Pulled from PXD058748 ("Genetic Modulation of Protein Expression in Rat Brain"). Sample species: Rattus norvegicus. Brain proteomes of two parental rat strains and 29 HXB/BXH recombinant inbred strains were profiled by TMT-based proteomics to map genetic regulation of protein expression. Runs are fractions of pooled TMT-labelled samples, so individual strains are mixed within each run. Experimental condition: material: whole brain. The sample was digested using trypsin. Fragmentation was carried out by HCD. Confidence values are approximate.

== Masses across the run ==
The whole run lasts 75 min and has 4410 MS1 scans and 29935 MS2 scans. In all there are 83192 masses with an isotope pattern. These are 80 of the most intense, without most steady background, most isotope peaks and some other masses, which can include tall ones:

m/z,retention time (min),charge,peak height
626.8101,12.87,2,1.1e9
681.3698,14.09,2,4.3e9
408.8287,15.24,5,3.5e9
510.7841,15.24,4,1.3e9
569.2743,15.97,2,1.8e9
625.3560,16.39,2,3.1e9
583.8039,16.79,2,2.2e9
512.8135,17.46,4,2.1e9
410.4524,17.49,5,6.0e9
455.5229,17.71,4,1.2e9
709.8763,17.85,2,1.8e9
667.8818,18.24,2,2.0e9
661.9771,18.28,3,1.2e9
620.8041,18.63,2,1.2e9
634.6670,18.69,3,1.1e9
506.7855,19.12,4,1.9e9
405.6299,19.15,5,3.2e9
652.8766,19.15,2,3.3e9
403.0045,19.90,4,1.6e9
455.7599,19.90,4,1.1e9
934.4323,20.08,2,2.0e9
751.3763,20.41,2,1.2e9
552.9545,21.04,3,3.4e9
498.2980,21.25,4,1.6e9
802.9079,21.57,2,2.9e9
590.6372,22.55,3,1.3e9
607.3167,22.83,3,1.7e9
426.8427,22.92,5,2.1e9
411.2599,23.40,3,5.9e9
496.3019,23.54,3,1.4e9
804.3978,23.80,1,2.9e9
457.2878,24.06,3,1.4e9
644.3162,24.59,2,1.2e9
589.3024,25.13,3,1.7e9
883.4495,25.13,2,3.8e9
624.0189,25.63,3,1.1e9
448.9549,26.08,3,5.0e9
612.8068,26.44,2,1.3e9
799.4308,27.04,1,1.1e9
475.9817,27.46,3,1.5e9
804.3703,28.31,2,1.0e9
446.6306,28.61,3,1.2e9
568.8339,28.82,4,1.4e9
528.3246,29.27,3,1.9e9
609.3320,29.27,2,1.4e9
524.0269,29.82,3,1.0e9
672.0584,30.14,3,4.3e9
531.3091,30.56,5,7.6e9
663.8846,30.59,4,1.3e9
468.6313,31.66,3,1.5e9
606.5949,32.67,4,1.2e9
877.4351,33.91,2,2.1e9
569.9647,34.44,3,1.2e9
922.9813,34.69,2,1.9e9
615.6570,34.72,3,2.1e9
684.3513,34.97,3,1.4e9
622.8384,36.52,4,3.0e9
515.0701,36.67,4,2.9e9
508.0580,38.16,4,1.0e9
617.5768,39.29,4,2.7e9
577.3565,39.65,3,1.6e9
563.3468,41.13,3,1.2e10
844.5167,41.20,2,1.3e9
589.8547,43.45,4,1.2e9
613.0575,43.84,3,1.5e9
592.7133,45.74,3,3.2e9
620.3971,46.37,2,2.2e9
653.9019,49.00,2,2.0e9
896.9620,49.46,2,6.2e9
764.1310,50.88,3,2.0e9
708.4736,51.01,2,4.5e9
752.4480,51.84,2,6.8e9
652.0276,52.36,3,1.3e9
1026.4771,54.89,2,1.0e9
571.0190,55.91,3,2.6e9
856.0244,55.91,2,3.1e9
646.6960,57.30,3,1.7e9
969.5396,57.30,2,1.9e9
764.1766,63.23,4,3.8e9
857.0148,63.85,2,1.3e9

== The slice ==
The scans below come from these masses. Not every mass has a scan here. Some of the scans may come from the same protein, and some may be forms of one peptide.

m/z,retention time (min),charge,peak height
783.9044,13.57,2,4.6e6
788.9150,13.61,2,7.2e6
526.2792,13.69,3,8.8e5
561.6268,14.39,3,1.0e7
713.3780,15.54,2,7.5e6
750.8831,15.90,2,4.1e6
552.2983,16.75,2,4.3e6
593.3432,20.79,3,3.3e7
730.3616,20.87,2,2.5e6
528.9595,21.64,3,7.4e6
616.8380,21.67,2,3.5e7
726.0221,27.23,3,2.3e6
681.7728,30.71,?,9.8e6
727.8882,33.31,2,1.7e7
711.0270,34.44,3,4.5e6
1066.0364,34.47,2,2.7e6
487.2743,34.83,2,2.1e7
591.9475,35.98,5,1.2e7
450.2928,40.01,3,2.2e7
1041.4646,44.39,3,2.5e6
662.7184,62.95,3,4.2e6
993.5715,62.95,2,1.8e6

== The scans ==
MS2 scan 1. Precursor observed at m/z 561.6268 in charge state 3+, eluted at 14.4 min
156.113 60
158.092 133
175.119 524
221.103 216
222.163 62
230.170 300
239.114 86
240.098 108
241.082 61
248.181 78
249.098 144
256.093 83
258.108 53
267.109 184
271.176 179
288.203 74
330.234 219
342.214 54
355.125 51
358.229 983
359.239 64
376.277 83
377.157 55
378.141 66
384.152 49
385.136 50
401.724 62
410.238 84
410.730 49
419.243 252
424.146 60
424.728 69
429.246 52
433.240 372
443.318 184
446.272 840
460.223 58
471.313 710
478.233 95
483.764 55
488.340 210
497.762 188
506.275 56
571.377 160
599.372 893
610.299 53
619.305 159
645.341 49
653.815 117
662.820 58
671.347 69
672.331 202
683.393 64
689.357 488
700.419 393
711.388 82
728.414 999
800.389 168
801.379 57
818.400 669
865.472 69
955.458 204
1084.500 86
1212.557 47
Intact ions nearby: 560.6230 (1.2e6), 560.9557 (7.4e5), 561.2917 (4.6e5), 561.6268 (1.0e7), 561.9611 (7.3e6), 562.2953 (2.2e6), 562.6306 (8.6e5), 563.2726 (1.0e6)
Suggested sequence: (+229.16)-QIQEHEQDSALR
Conf.: 99%
From: Serine/threonine-protein kinase TAO2 (Taok2, Q9JLS3)
Peak assignments: b4 728.414 | b1 358.229 | b3 599.372 | y4 446.272 | b2 471.313 | y7 818.400 | y1 175.119 | y6 689.357 | a4 700.419 | b5^2+ 433.240 | whole tag 230.170 | a1 330.234 | y8 955.458 | y6-17 672.331 | b6^2+ 497.762 | int EH 267.109 | a2 443.318 | y2-17 271.176 | y7-18 800.389 | a3 571.377 | b8^2+ 619.305 | int EH-18 249.098 | y1-17 158.092 | b9-18^2+ 653.815 | int QE-18 240.098 | y8^2+ 478.233 | y9 1084.500 | int EH-28 239.114 | b4-17 711.388 | y2 288.203 | y6-18 671.347 | b5 865.472 | b5-17^2+ 424.728 | y3 359.239 | b9^2+ 662.820 | y7-17 801.379 | y3-17 342.214 | int QE 258.108 | b8-18^2+ 610.299 | y4-17 429.246 | y10 1212.557

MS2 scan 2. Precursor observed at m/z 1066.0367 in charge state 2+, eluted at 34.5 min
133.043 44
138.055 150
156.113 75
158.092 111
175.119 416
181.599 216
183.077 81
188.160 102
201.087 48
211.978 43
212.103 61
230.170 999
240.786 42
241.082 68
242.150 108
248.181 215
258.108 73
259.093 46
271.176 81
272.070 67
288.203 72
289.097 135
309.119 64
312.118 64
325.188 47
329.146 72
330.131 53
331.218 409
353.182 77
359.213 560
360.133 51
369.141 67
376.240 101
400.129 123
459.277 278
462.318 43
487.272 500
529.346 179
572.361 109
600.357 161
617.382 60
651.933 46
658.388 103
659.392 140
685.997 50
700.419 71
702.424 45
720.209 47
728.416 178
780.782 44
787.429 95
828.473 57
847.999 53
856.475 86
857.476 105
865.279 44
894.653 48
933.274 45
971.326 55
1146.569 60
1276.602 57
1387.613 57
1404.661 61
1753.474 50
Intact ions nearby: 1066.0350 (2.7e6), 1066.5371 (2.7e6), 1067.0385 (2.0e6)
Suggested sequence: (+229.16)-EQLQQC(+57.02)QAEEEAGLLR
Conf.: 99%
From: Serine/threonine-protein kinase TAO2 (Taok2, Q9JLS3)
Peak assignments: whole tag 230.170 | b1 359.213 | b2 487.272 | y1 175.119 | a1 331.218 | a2 459.277 | y5 529.346 | b4 728.416 | b3 600.357 | int QC(+57.02) 289.097 | y1-17 158.092 | a3 572.361 | int QL 242.150 | y6 658.388 | y7 787.429 | b5 856.475 | y2-17 271.176 | int AE-18 183.077 | int EAG 258.108 | y2 288.203 | int QAE 329.146 | a4 700.419 | int EE-18 241.082 | int AEE-18 312.118 | a5 828.473 | int AEE 330.131 | int C(+57.02)QA 360.133 | int AE 201.087 | int EE 259.093 | imm. C(cam) 133.043

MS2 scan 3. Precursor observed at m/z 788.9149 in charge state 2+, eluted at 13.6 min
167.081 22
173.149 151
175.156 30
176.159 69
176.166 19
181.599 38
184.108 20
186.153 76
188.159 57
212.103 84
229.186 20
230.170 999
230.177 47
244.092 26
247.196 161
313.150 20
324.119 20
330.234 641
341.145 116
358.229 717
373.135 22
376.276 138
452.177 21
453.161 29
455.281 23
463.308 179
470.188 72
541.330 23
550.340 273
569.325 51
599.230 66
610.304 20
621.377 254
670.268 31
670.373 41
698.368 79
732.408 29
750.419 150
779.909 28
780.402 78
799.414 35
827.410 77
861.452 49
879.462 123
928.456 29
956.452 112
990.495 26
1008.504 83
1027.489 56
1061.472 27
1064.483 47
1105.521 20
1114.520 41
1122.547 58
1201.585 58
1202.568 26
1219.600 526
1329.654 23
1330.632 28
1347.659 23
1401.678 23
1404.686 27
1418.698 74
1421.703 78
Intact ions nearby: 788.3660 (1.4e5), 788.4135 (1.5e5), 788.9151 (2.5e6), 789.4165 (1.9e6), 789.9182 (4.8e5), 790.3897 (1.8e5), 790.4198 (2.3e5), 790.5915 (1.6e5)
Suggested sequence: (+229.16)-QPNEEEASSK(+229.16)
Conf.: 99%
From: Splicing factor 3A subunit 1 (Sf3a1, D3ZQM0)
Peak assignments: whole tag 230.170 | b1 358.229 | a1 330.234 | y9 1219.600 | y3 550.340 | y4 621.377 | y2 463.308 | y5 750.419 | y1 376.276 | y6 879.462 | int PNE 341.145 | b6 956.452 | int PN 212.103 | y7 1008.504 | b4 698.368 | parent-17^2+ 780.402 | b5 827.410 | int PNEE 470.188 | int PNEEE 599.230 | y8 1122.547 | y9-18 1201.585 | b7 1027.489 | b3 569.325 | y6-18 861.452 | a4 670.373 | b8 1114.520 | a5 799.414 | int PNEEEA 670.268 | a6 928.456 | y5-18 732.408 | parent-18^2+ 779.909 | int NE 244.092 | y7-18 990.495 | y9-17 1202.568 | a3 541.330 | b2 455.281 | int NEE 373.135 | int PN-28 184.108 | y9^2+ 610.304 | y8-17 1105.521

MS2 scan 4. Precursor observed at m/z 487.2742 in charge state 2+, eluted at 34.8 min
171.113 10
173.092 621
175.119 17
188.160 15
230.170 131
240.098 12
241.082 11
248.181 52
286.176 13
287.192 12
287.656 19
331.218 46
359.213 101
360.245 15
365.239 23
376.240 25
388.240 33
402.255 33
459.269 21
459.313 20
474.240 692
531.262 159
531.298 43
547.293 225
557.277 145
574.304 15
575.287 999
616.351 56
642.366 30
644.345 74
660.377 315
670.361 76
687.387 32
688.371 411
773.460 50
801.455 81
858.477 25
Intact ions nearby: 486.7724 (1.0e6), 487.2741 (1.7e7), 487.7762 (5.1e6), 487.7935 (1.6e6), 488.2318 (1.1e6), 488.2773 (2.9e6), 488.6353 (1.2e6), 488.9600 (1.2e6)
Suggested sequence: (+229.16)-EDTILGP
Conf.: 80%
Alternative assignments: (+229.16)-EDTIIGP (20%)
From: ADP-ribosylhydrolase ARH1 (Adprh, Q02589)
Peak assignments, assuming the first: b3 575.287 | b2 474.240 | y2 173.092 | b4 688.371 | a4 660.377 | a3 547.293 | b3-18 557.277 | whole tag 230.170 | b1 359.213 | b5 801.455 | b4-18 670.361 | a5 773.460 | a1 331.218 | b6 858.477 | y3 286.176 | int LG 171.113

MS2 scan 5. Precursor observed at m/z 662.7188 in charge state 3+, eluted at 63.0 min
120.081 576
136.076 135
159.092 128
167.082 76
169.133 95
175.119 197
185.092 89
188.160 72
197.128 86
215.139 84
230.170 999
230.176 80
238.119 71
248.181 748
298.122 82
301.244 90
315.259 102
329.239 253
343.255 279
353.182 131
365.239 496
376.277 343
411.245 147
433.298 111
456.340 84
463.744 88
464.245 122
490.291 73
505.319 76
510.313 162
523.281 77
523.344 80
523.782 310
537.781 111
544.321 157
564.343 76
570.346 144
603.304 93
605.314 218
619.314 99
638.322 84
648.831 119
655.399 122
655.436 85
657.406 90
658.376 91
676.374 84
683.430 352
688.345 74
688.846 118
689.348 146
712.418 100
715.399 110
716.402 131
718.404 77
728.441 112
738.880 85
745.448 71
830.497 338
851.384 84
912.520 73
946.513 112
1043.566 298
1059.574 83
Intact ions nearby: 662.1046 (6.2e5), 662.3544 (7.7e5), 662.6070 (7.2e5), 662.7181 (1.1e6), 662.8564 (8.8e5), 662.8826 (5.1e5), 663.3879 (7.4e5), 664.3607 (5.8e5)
Suggested sequence: (+229.16)-VPSGLFIPSMAIGAIAGR
Conf.: 99%
From: H(+)/Cl(-) exchange transporter 3 (Clcn3, P51792)
Peak assignments: whole tag 230.170 | imm. F 120.081 | b5 683.430 | b6 830.497 | y11 1043.566 | b1 329.239 | y1 175.119 | y6 544.321 | b4 570.346 | y10 946.513 | y8 728.441 | y7 657.406 | a1 301.244 | a5 655.436

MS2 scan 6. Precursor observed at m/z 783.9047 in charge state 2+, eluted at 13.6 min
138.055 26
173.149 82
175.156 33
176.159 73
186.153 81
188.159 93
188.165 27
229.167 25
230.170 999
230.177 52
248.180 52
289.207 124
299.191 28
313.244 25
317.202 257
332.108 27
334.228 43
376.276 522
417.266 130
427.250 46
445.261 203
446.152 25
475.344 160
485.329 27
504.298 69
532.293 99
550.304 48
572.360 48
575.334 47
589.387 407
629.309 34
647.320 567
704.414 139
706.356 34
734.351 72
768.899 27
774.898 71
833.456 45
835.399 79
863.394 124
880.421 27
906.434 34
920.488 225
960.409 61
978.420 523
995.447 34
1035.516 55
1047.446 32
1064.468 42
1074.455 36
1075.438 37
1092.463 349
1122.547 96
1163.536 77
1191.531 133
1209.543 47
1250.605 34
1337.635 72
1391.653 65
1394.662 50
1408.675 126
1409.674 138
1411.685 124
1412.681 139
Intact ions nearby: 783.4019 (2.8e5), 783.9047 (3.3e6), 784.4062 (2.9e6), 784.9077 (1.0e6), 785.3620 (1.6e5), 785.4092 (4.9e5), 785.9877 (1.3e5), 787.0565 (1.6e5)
Suggested sequence: (+229.16)-SQSDSEDNVK(+229.16)
Conf.: 99%
From: GRIP and coiled-coil domain-containing protein 2 (Gcc2, D3ZZL9)
Peak assignments: whole tag 230.170 | b4 647.320 | b7 978.420 | y1 376.276 | y3 589.387 | b8 1092.463 | b1 317.202 | y6 920.488 | b2 445.261 | y2 475.344 | y4 704.414 | b9 1191.531 | a2 417.266 | b6 863.394 | a1 289.207 | b3 532.293 | y8 1122.547 | a6 835.399 | a9 1163.536 | b5 734.351 | parent-18^2+ 774.898 | a3 504.298 | b7-18 960.409 | y7 1035.516 | y3-17 572.360 | b2-18 427.250 | y5 833.456 | a8 1064.468 | b8-17 1075.438 | b8-18 1074.455 | y9 1250.605 | b4-18 629.309 | a5 706.356 | int DSE 332.108 | int SEDN 446.152

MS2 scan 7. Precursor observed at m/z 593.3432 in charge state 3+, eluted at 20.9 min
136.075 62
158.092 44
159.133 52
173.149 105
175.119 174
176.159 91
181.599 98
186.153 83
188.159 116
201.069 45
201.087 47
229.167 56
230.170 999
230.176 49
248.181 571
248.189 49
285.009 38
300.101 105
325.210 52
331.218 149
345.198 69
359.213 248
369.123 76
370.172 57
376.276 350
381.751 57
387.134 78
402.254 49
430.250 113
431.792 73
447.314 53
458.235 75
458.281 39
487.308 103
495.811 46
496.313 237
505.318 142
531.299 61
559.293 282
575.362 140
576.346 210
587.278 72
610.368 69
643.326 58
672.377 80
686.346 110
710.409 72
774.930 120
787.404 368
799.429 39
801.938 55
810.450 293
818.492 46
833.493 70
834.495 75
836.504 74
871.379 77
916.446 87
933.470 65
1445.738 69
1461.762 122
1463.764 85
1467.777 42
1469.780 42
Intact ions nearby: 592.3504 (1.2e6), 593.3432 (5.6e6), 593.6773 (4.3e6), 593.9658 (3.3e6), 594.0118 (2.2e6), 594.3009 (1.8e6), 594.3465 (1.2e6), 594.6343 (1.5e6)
Suggested sequence: (+229.16)-EAELDEK(+229.16)EK(+229.16)
Conf.: 99%
From: Ankyrin 2 (Ank2, A0A0G2KAS9)
Peak assignments: whole tag 230.170 | b5 787.404 | y1 376.276 | b3 559.293 | b1 359.213 | y4^2+ 496.313 | a1 331.218 | y2 505.318 | b2 430.250 | y2-18 487.308 | b6 916.446 | b4 672.377 | y3^2+ 431.792 | y8^2+ 710.409 | y6^2+ 610.368 | a3 531.299 | a2 402.254

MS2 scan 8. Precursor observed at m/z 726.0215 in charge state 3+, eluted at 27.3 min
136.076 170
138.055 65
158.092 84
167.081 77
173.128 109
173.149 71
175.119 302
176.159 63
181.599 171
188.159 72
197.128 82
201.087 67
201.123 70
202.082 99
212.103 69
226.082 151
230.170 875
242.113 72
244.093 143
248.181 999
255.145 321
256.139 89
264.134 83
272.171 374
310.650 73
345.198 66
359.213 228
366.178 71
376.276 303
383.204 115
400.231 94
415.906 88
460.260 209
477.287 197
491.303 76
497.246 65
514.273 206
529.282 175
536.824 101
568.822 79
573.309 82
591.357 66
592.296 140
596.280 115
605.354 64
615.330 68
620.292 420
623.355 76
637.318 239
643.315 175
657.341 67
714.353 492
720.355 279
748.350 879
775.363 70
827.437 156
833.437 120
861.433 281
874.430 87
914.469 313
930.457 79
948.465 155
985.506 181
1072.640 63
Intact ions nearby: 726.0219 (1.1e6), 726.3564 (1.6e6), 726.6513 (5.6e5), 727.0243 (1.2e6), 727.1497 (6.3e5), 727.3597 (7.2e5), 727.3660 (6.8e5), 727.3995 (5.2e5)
Suggested sequence: (+229.16)-ETC(+57.02)QLSNEASIAENQPR
Conf.: 99%
From: POP1 homolog, ribonuclease P/MRP subunit (Pop1, D4AE75)
Peak assignments: b4 748.350 | whole tag 230.170 | y6 714.353 | b3 620.292 | y2 272.171 | y2-17 255.145 | y8 914.469 | y1 175.119 | b5 861.433 | a4 720.355 | b1 359.213 | b2 460.260 | y4 514.273 | y9 985.506 | y5 643.315 | y7 827.437 | b6 948.465 | int NE-18 226.082 | int NE 244.093 | a3 592.296 | a5 833.437 | y3-17 383.204 | int LS-28 173.128 | int SN 202.082 | y3 400.231 | y1-17 158.092 | b6-18 930.457 | int LS 201.123 | int EA 201.087 | y4-17 497.246

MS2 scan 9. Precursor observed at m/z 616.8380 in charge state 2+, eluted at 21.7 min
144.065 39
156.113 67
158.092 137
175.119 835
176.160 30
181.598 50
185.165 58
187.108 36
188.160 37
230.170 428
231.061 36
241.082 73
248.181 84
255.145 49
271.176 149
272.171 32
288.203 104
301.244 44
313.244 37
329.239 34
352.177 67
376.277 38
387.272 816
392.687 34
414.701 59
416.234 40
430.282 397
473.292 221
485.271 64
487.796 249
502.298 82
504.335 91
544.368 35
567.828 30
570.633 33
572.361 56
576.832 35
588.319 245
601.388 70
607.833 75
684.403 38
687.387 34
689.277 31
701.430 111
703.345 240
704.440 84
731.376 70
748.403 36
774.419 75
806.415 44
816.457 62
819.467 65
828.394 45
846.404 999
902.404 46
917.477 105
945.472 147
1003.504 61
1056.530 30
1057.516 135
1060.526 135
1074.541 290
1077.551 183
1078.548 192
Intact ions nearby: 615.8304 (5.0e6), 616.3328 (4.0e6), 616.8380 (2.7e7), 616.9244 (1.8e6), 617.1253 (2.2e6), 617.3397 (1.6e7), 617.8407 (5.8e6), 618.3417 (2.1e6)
Suggested sequence: (+42.01)-TDDK(+229.16)DVLR
Conf.: 99%
From: Autophagy protein 5 (Atg5, Q3MQ06)
Peak assignments: b5 846.404 | y1 175.119 | y3 387.272 | whole tag 230.170 | y5^2+ 430.282 | y6^2+ 487.796 | int DDK(+229.16) 588.319 | int DDK(+229.16)D 703.345 | int DK(+229.16) 473.292 | y2-17 271.176 | b6 945.472 | y1-17 158.092 | a6 917.477 | y2 288.203 | y4 502.298 | parent-18^2+ 607.833 | b2-18 241.082 | b4 731.376 | y4-17 485.271 | b5-18^2+ 414.701 | int K(+229.16)DV 572.361 | b5-18 828.394 | b1 144.065 | int DD 231.061 | int DK(+229.16)DV 687.387

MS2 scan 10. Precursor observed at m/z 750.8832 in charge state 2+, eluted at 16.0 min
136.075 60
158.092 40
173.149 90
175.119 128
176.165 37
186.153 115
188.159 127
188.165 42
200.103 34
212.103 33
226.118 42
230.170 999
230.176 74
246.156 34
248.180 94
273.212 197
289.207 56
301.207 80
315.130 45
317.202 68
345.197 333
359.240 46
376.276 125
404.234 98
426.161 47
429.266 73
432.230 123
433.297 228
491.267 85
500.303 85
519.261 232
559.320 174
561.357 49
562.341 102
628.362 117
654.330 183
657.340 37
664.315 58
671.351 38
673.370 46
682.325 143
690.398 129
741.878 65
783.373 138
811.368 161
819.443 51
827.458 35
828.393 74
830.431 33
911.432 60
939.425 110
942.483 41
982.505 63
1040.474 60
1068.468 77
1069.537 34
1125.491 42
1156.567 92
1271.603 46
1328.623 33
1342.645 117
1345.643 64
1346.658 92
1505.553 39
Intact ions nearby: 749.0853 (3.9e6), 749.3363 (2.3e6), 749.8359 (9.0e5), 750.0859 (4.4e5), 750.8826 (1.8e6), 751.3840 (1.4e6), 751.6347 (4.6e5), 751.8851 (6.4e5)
Suggested sequence: (+229.16)-DSSYEQEGK(+229.16)
Conf.: 99%
From: Metabotropic glutamate receptor 8 (Grm8, P70579)
Peak assignments: whole tag 230.170 | b1 345.197 | b3 519.261 | y2 433.297 | a4 654.330 | b5 811.368 | b4 682.325 | a5 783.373 | y4 690.398 | y1 376.276 | b2 432.230 | b6 939.425 | y3 562.341 | a2 404.234 | y8 1156.567 | a3 491.267 | b7 1068.468 | a1 317.202 | parent-18^2+ 741.878 | y6 982.505 | imm. Y 136.075 | a6 911.432 | a7 1040.474 | b4-18 664.315 | y5 819.443 | y4-17 673.370 | int QEG 315.130 | b8 1125.491 | y7 1069.537
Likely interfering peptide: (+229.16)-AQAQAQDAELAR, charge 2, m/z 750.90; its peaks: y1 175.119 | y2 246.156 | y3 359.240 | b2 429.266 | b3 500.303 | y5 559.320 | b4 628.362 | b6 827.458 | b7 942.483

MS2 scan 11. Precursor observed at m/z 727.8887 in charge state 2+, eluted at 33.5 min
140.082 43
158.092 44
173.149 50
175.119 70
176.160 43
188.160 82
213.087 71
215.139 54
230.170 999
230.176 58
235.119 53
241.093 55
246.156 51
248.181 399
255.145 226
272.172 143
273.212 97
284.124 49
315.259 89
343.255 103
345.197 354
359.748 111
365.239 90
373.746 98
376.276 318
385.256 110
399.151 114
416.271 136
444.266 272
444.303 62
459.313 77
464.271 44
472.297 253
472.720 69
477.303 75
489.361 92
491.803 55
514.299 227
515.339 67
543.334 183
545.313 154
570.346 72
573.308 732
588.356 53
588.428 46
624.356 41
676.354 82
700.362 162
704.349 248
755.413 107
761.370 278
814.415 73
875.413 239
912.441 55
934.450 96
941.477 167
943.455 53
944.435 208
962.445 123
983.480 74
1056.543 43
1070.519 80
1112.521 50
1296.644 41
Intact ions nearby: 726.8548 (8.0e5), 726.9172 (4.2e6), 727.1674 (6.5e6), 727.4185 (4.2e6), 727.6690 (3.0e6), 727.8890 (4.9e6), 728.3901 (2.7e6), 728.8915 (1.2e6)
Suggested sequence: (+229.16)-LEAPDADELPR
Conf.: 99%
From: Aconitate hydratase, mitochondrial (Aco2, Q9ER34)
Peak assignments: whole tag 230.170 | b2 472.297 | y4 514.299 | y2-17 255.145 | b3 543.334 | b7 941.477 | y6 700.362 | y2 272.172 | int PDAD 399.151 | y3 385.256 | b5 755.413 | b1 343.255 | a1 315.259 | b8 1070.519 | y9 983.480 | y1 175.119 | a3 515.339 | a2 444.303 | y8 912.441 | y10 1112.521 | int APD 284.124 | y1-17 158.092

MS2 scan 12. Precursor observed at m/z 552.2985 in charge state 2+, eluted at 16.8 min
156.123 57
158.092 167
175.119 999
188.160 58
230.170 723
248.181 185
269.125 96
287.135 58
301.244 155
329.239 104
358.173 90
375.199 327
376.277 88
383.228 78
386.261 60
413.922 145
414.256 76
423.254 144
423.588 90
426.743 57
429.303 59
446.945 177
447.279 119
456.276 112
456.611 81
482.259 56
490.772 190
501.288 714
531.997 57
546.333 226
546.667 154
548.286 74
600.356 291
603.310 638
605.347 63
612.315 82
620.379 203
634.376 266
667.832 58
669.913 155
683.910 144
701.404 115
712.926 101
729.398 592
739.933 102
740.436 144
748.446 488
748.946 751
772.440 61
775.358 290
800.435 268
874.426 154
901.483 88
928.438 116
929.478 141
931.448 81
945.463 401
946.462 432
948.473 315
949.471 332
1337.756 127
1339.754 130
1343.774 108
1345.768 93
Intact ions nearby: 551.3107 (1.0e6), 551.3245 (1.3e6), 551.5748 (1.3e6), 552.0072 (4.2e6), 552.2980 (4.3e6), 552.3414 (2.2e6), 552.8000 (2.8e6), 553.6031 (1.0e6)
Suggested sequence: (+229.16)-VGDVEAER
Conf.: 99%
From: Cordon-bleu WH2 repeat protein-like 1 (Cobll1, A0ABK0LX00)
Peak assignments: y1 175.119 | whole tag 230.170 | b3 501.288 | y5 603.310 | b5 729.398 | y3 375.199 | b4 600.356 | y7 775.358 | b6 800.435 | y1-17 158.092 | a1 301.244 | b7 929.478 | a5 701.404 | b1 329.239 | y3-17 358.173 | a7 901.483 | a6 772.440 | b2 386.261 | y2-17 287.135

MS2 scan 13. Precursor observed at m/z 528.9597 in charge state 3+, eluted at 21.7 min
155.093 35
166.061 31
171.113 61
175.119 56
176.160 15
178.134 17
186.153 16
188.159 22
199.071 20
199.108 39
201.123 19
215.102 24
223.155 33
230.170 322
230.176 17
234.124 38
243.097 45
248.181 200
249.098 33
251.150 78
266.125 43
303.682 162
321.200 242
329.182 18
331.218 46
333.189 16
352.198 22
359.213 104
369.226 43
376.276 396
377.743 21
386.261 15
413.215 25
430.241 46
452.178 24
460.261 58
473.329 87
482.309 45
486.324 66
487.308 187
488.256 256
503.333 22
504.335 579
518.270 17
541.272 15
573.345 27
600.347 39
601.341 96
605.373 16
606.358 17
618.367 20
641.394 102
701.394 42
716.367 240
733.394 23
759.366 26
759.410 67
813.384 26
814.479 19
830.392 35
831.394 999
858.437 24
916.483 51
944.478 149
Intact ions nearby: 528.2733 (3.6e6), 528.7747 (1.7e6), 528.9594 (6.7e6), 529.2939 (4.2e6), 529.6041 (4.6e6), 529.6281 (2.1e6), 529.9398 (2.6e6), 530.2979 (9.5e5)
Suggested sequence: (+229.16)-EEIDDLHQK(+229.16)
Conf.: 99%
From: GRIP and coiled-coil domain-containing protein 2 (Gcc2, D3ZZL9)
Peak assignments: b5 831.394 | y2 504.335 | y1 376.276 | whole tag 230.170 | b2 488.256 | y3^2+ 321.200 | b4 716.367 | y2-17 487.308 | b6 944.478 | b1 359.213 | y3 641.394 | b3 601.341 | int LH 251.150 | y2-18 486.324 | a2 460.261 | a6 916.483 | a1 331.218 | int HQ 266.125 | y4-17^2+ 369.226 | int LH-28 223.155 | a3 573.345 | b5-18 813.384 | y4^2+ 377.743 | b7^2+ 541.272

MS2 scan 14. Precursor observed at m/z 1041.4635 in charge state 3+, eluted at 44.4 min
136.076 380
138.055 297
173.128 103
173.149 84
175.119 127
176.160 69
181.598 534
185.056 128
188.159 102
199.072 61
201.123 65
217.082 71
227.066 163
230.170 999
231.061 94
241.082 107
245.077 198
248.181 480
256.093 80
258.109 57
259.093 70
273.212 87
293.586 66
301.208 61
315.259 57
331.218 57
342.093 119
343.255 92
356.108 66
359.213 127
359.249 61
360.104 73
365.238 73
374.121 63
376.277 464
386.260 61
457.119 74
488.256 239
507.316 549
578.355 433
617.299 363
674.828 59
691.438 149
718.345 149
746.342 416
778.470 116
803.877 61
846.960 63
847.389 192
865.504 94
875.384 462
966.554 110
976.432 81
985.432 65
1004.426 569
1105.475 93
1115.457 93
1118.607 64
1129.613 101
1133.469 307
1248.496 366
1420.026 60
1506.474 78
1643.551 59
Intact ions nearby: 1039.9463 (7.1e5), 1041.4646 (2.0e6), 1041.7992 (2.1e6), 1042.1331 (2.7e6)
Suggested sequence: (+229.16)-EEEEEEEDEDDDASLYTSSLAMK(+229.16)
Conf.: 99%
From: Phosphatase and actin regulator 1 (Phactr1, P62024)
Peak assignments: whole tag 230.170 | b6 1004.426 | y2 507.316 | y1 376.277 | b5 875.384 | y3 578.355 | b4 746.342 | imm. Y 136.076 | b8 1248.496 | b3 617.299 | b7 1133.469 | b2 488.256 | int ED 245.077 | a5 847.389 | int ED-18 227.066 | y4 691.438 | a4 718.345 | b1 359.213 | int DED-18 342.093 | y5 778.470 | y7 966.554 | int EE-18 241.082 | int SL-28 173.128 | y8 1129.613 | int DD 231.061 | y6 865.504 | a7 1105.475 | b7-18 1115.457 | a6 976.432 | int DED 360.104 | int ED-28 217.082 | int EE 259.093 | int EED-18 356.108 | int SL 201.123 | int EED 374.121 | y1-17 359.249 | a1 331.218

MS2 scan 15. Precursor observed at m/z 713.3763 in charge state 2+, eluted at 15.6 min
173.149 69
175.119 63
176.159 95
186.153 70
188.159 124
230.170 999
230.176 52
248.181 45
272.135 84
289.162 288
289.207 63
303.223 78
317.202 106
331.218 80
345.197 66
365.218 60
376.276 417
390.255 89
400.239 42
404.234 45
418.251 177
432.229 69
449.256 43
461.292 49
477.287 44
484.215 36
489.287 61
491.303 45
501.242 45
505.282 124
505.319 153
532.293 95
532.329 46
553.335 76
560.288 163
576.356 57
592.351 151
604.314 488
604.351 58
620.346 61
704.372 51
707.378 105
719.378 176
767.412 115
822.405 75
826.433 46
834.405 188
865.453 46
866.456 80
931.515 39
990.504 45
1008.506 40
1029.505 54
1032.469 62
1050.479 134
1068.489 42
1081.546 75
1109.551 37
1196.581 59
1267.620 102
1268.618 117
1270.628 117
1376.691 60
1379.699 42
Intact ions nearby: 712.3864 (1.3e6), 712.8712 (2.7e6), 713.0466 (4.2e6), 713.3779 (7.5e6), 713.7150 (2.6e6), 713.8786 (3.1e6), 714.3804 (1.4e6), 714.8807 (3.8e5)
Suggested sequence: (+229.16)-STSVDDTDK(+229.16)
Conf.: 99%
From: Cordon-bleu WH2 repeat protein-like 1 (Cobll1, A0ABK0LX00)
Peak assignments: whole tag 230.170 | y1 376.276 | b6 834.405 | b2 418.251 | b5 719.378 | y3 592.351 | b8 1050.479 | b3 505.282 | b1 317.202 | y4 707.378 | a2 390.255 | y5 822.405 | a1 289.207 | b8-18 1032.469 | b4 604.351 | a4 576.356 | parent-18^2+ 704.372 | y7-18 990.504 | y2 491.303 | a3 477.287 | b2-18 400.239 | y7 1008.506 | y8 1109.551

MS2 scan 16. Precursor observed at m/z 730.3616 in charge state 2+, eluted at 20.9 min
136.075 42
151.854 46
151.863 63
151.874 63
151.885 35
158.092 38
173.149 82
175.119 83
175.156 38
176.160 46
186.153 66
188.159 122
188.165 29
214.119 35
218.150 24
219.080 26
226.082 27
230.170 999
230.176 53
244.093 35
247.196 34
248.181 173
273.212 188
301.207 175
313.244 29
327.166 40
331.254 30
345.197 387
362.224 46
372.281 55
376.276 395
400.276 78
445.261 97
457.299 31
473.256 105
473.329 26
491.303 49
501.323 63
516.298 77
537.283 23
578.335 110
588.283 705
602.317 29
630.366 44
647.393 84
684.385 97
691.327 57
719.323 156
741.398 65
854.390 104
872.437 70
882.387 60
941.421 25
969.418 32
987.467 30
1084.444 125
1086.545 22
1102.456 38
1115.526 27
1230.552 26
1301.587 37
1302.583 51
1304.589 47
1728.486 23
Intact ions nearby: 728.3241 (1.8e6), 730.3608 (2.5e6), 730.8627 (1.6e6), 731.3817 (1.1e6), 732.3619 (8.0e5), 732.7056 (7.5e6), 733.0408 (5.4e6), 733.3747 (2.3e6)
Suggested sequence: (+229.16)-DQDMYSDK(+229.16)
Conf.: 99%
From: Oxysterol-binding protein (Osbpl8, A0A0G2JXN8)
Peak assignments: whole tag 230.170 | b3 588.283 | y1 376.276 | b1 345.197 | b4 719.323 | b7 1084.444 | y3 578.335 | b2 473.256 | a5 854.390 | a2 445.261 | y5 872.437 | y4 741.398 | b5 882.387 | a4 691.327 | y2 491.303 | imm. Y 136.075 | int QD 244.093 | b6 969.418 | y6 987.467 | y7 1115.526 | a6 941.421

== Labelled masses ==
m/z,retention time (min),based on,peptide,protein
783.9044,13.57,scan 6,(+229.16)-SQSDSEDNVK(+229.16),Gcc2
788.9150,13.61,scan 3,(+229.16)-QPNEEEASSK(+229.16),Sf3a1
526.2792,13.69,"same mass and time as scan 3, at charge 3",(+229.16)-QPNEEEASSK(+229.16),Sf3a1
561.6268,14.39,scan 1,(+229.16)-QIQEHEQDSALR,Taok2
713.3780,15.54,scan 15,(+229.16)-STSVDDTDK(+229.16),Cobll1
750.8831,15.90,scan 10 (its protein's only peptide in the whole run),(+229.16)-DSSYEQEGK(+229.16),Grm8 (rests on one peptide)
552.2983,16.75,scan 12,(+229.16)-VGDVEAER,Cobll1
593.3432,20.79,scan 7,(+229.16)-EAELDEK(+229.16)EK(+229.16),Ank2
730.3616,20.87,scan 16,(+229.16)-DQDMYSDK(+229.16),Osbpl8
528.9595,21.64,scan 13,(+229.16)-EEIDDLHQK(+229.16),Gcc2
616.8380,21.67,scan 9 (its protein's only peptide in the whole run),(+42.01)-TDDK(+229.16)DVLR,Atg5 (rests on one peptide)
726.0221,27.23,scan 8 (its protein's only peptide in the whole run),(+229.16)-ETC(+57.02)QLSNEASIAENQPR,Pop1 (rests on one peptide)
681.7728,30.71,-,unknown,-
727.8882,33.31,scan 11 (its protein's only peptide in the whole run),(+229.16)-LEAPDADELPR,Aco2 (rests on one peptide)
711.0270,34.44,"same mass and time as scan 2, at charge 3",(+229.16)-EQLQQC(+57.02)QAEEEAGLLR,Taok2
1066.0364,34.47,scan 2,(+229.16)-EQLQQC(+57.02)QAEEEAGLLR,Taok2
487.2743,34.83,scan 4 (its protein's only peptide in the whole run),(+229.16)-EDTILGP (I or L uncertain),Adprh (rests on one peptide)
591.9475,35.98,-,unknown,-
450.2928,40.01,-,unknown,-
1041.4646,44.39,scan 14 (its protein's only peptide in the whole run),(+229.16)-EEEEEEEDEDDDASLYTSSLAMK(+229.16),Phactr1 (rests on one peptide)
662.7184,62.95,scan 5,(+229.16)-VPSGLFIPSMAIGAIAGR,Clcn3
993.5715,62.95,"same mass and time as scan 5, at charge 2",(+229.16)-VPSGLFIPSMAIGAIAGR,Clcn3

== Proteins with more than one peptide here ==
- Scans 1 and 2: 2 peptides of Serine/threonine-protein kinase TAO2 (Taok2, Q9JLS3). These scans cover residues 480-491 and 620-635 of its 1235 residues.
- Scans 6 and 13: 2 peptides of GRIP and coiled-coil domain-containing protein 2 (Gcc2, D3ZZL9). These scans cover residues 171-180 and 602-610 of its 1679 residues.
- Scans 12 and 15: 2 peptides of Cordon-bleu WH2 repeat protein-like 1 (Cobll1, A0ABK0LX00). These scans cover residues 393-401 and 624-631 of its 1310 residues.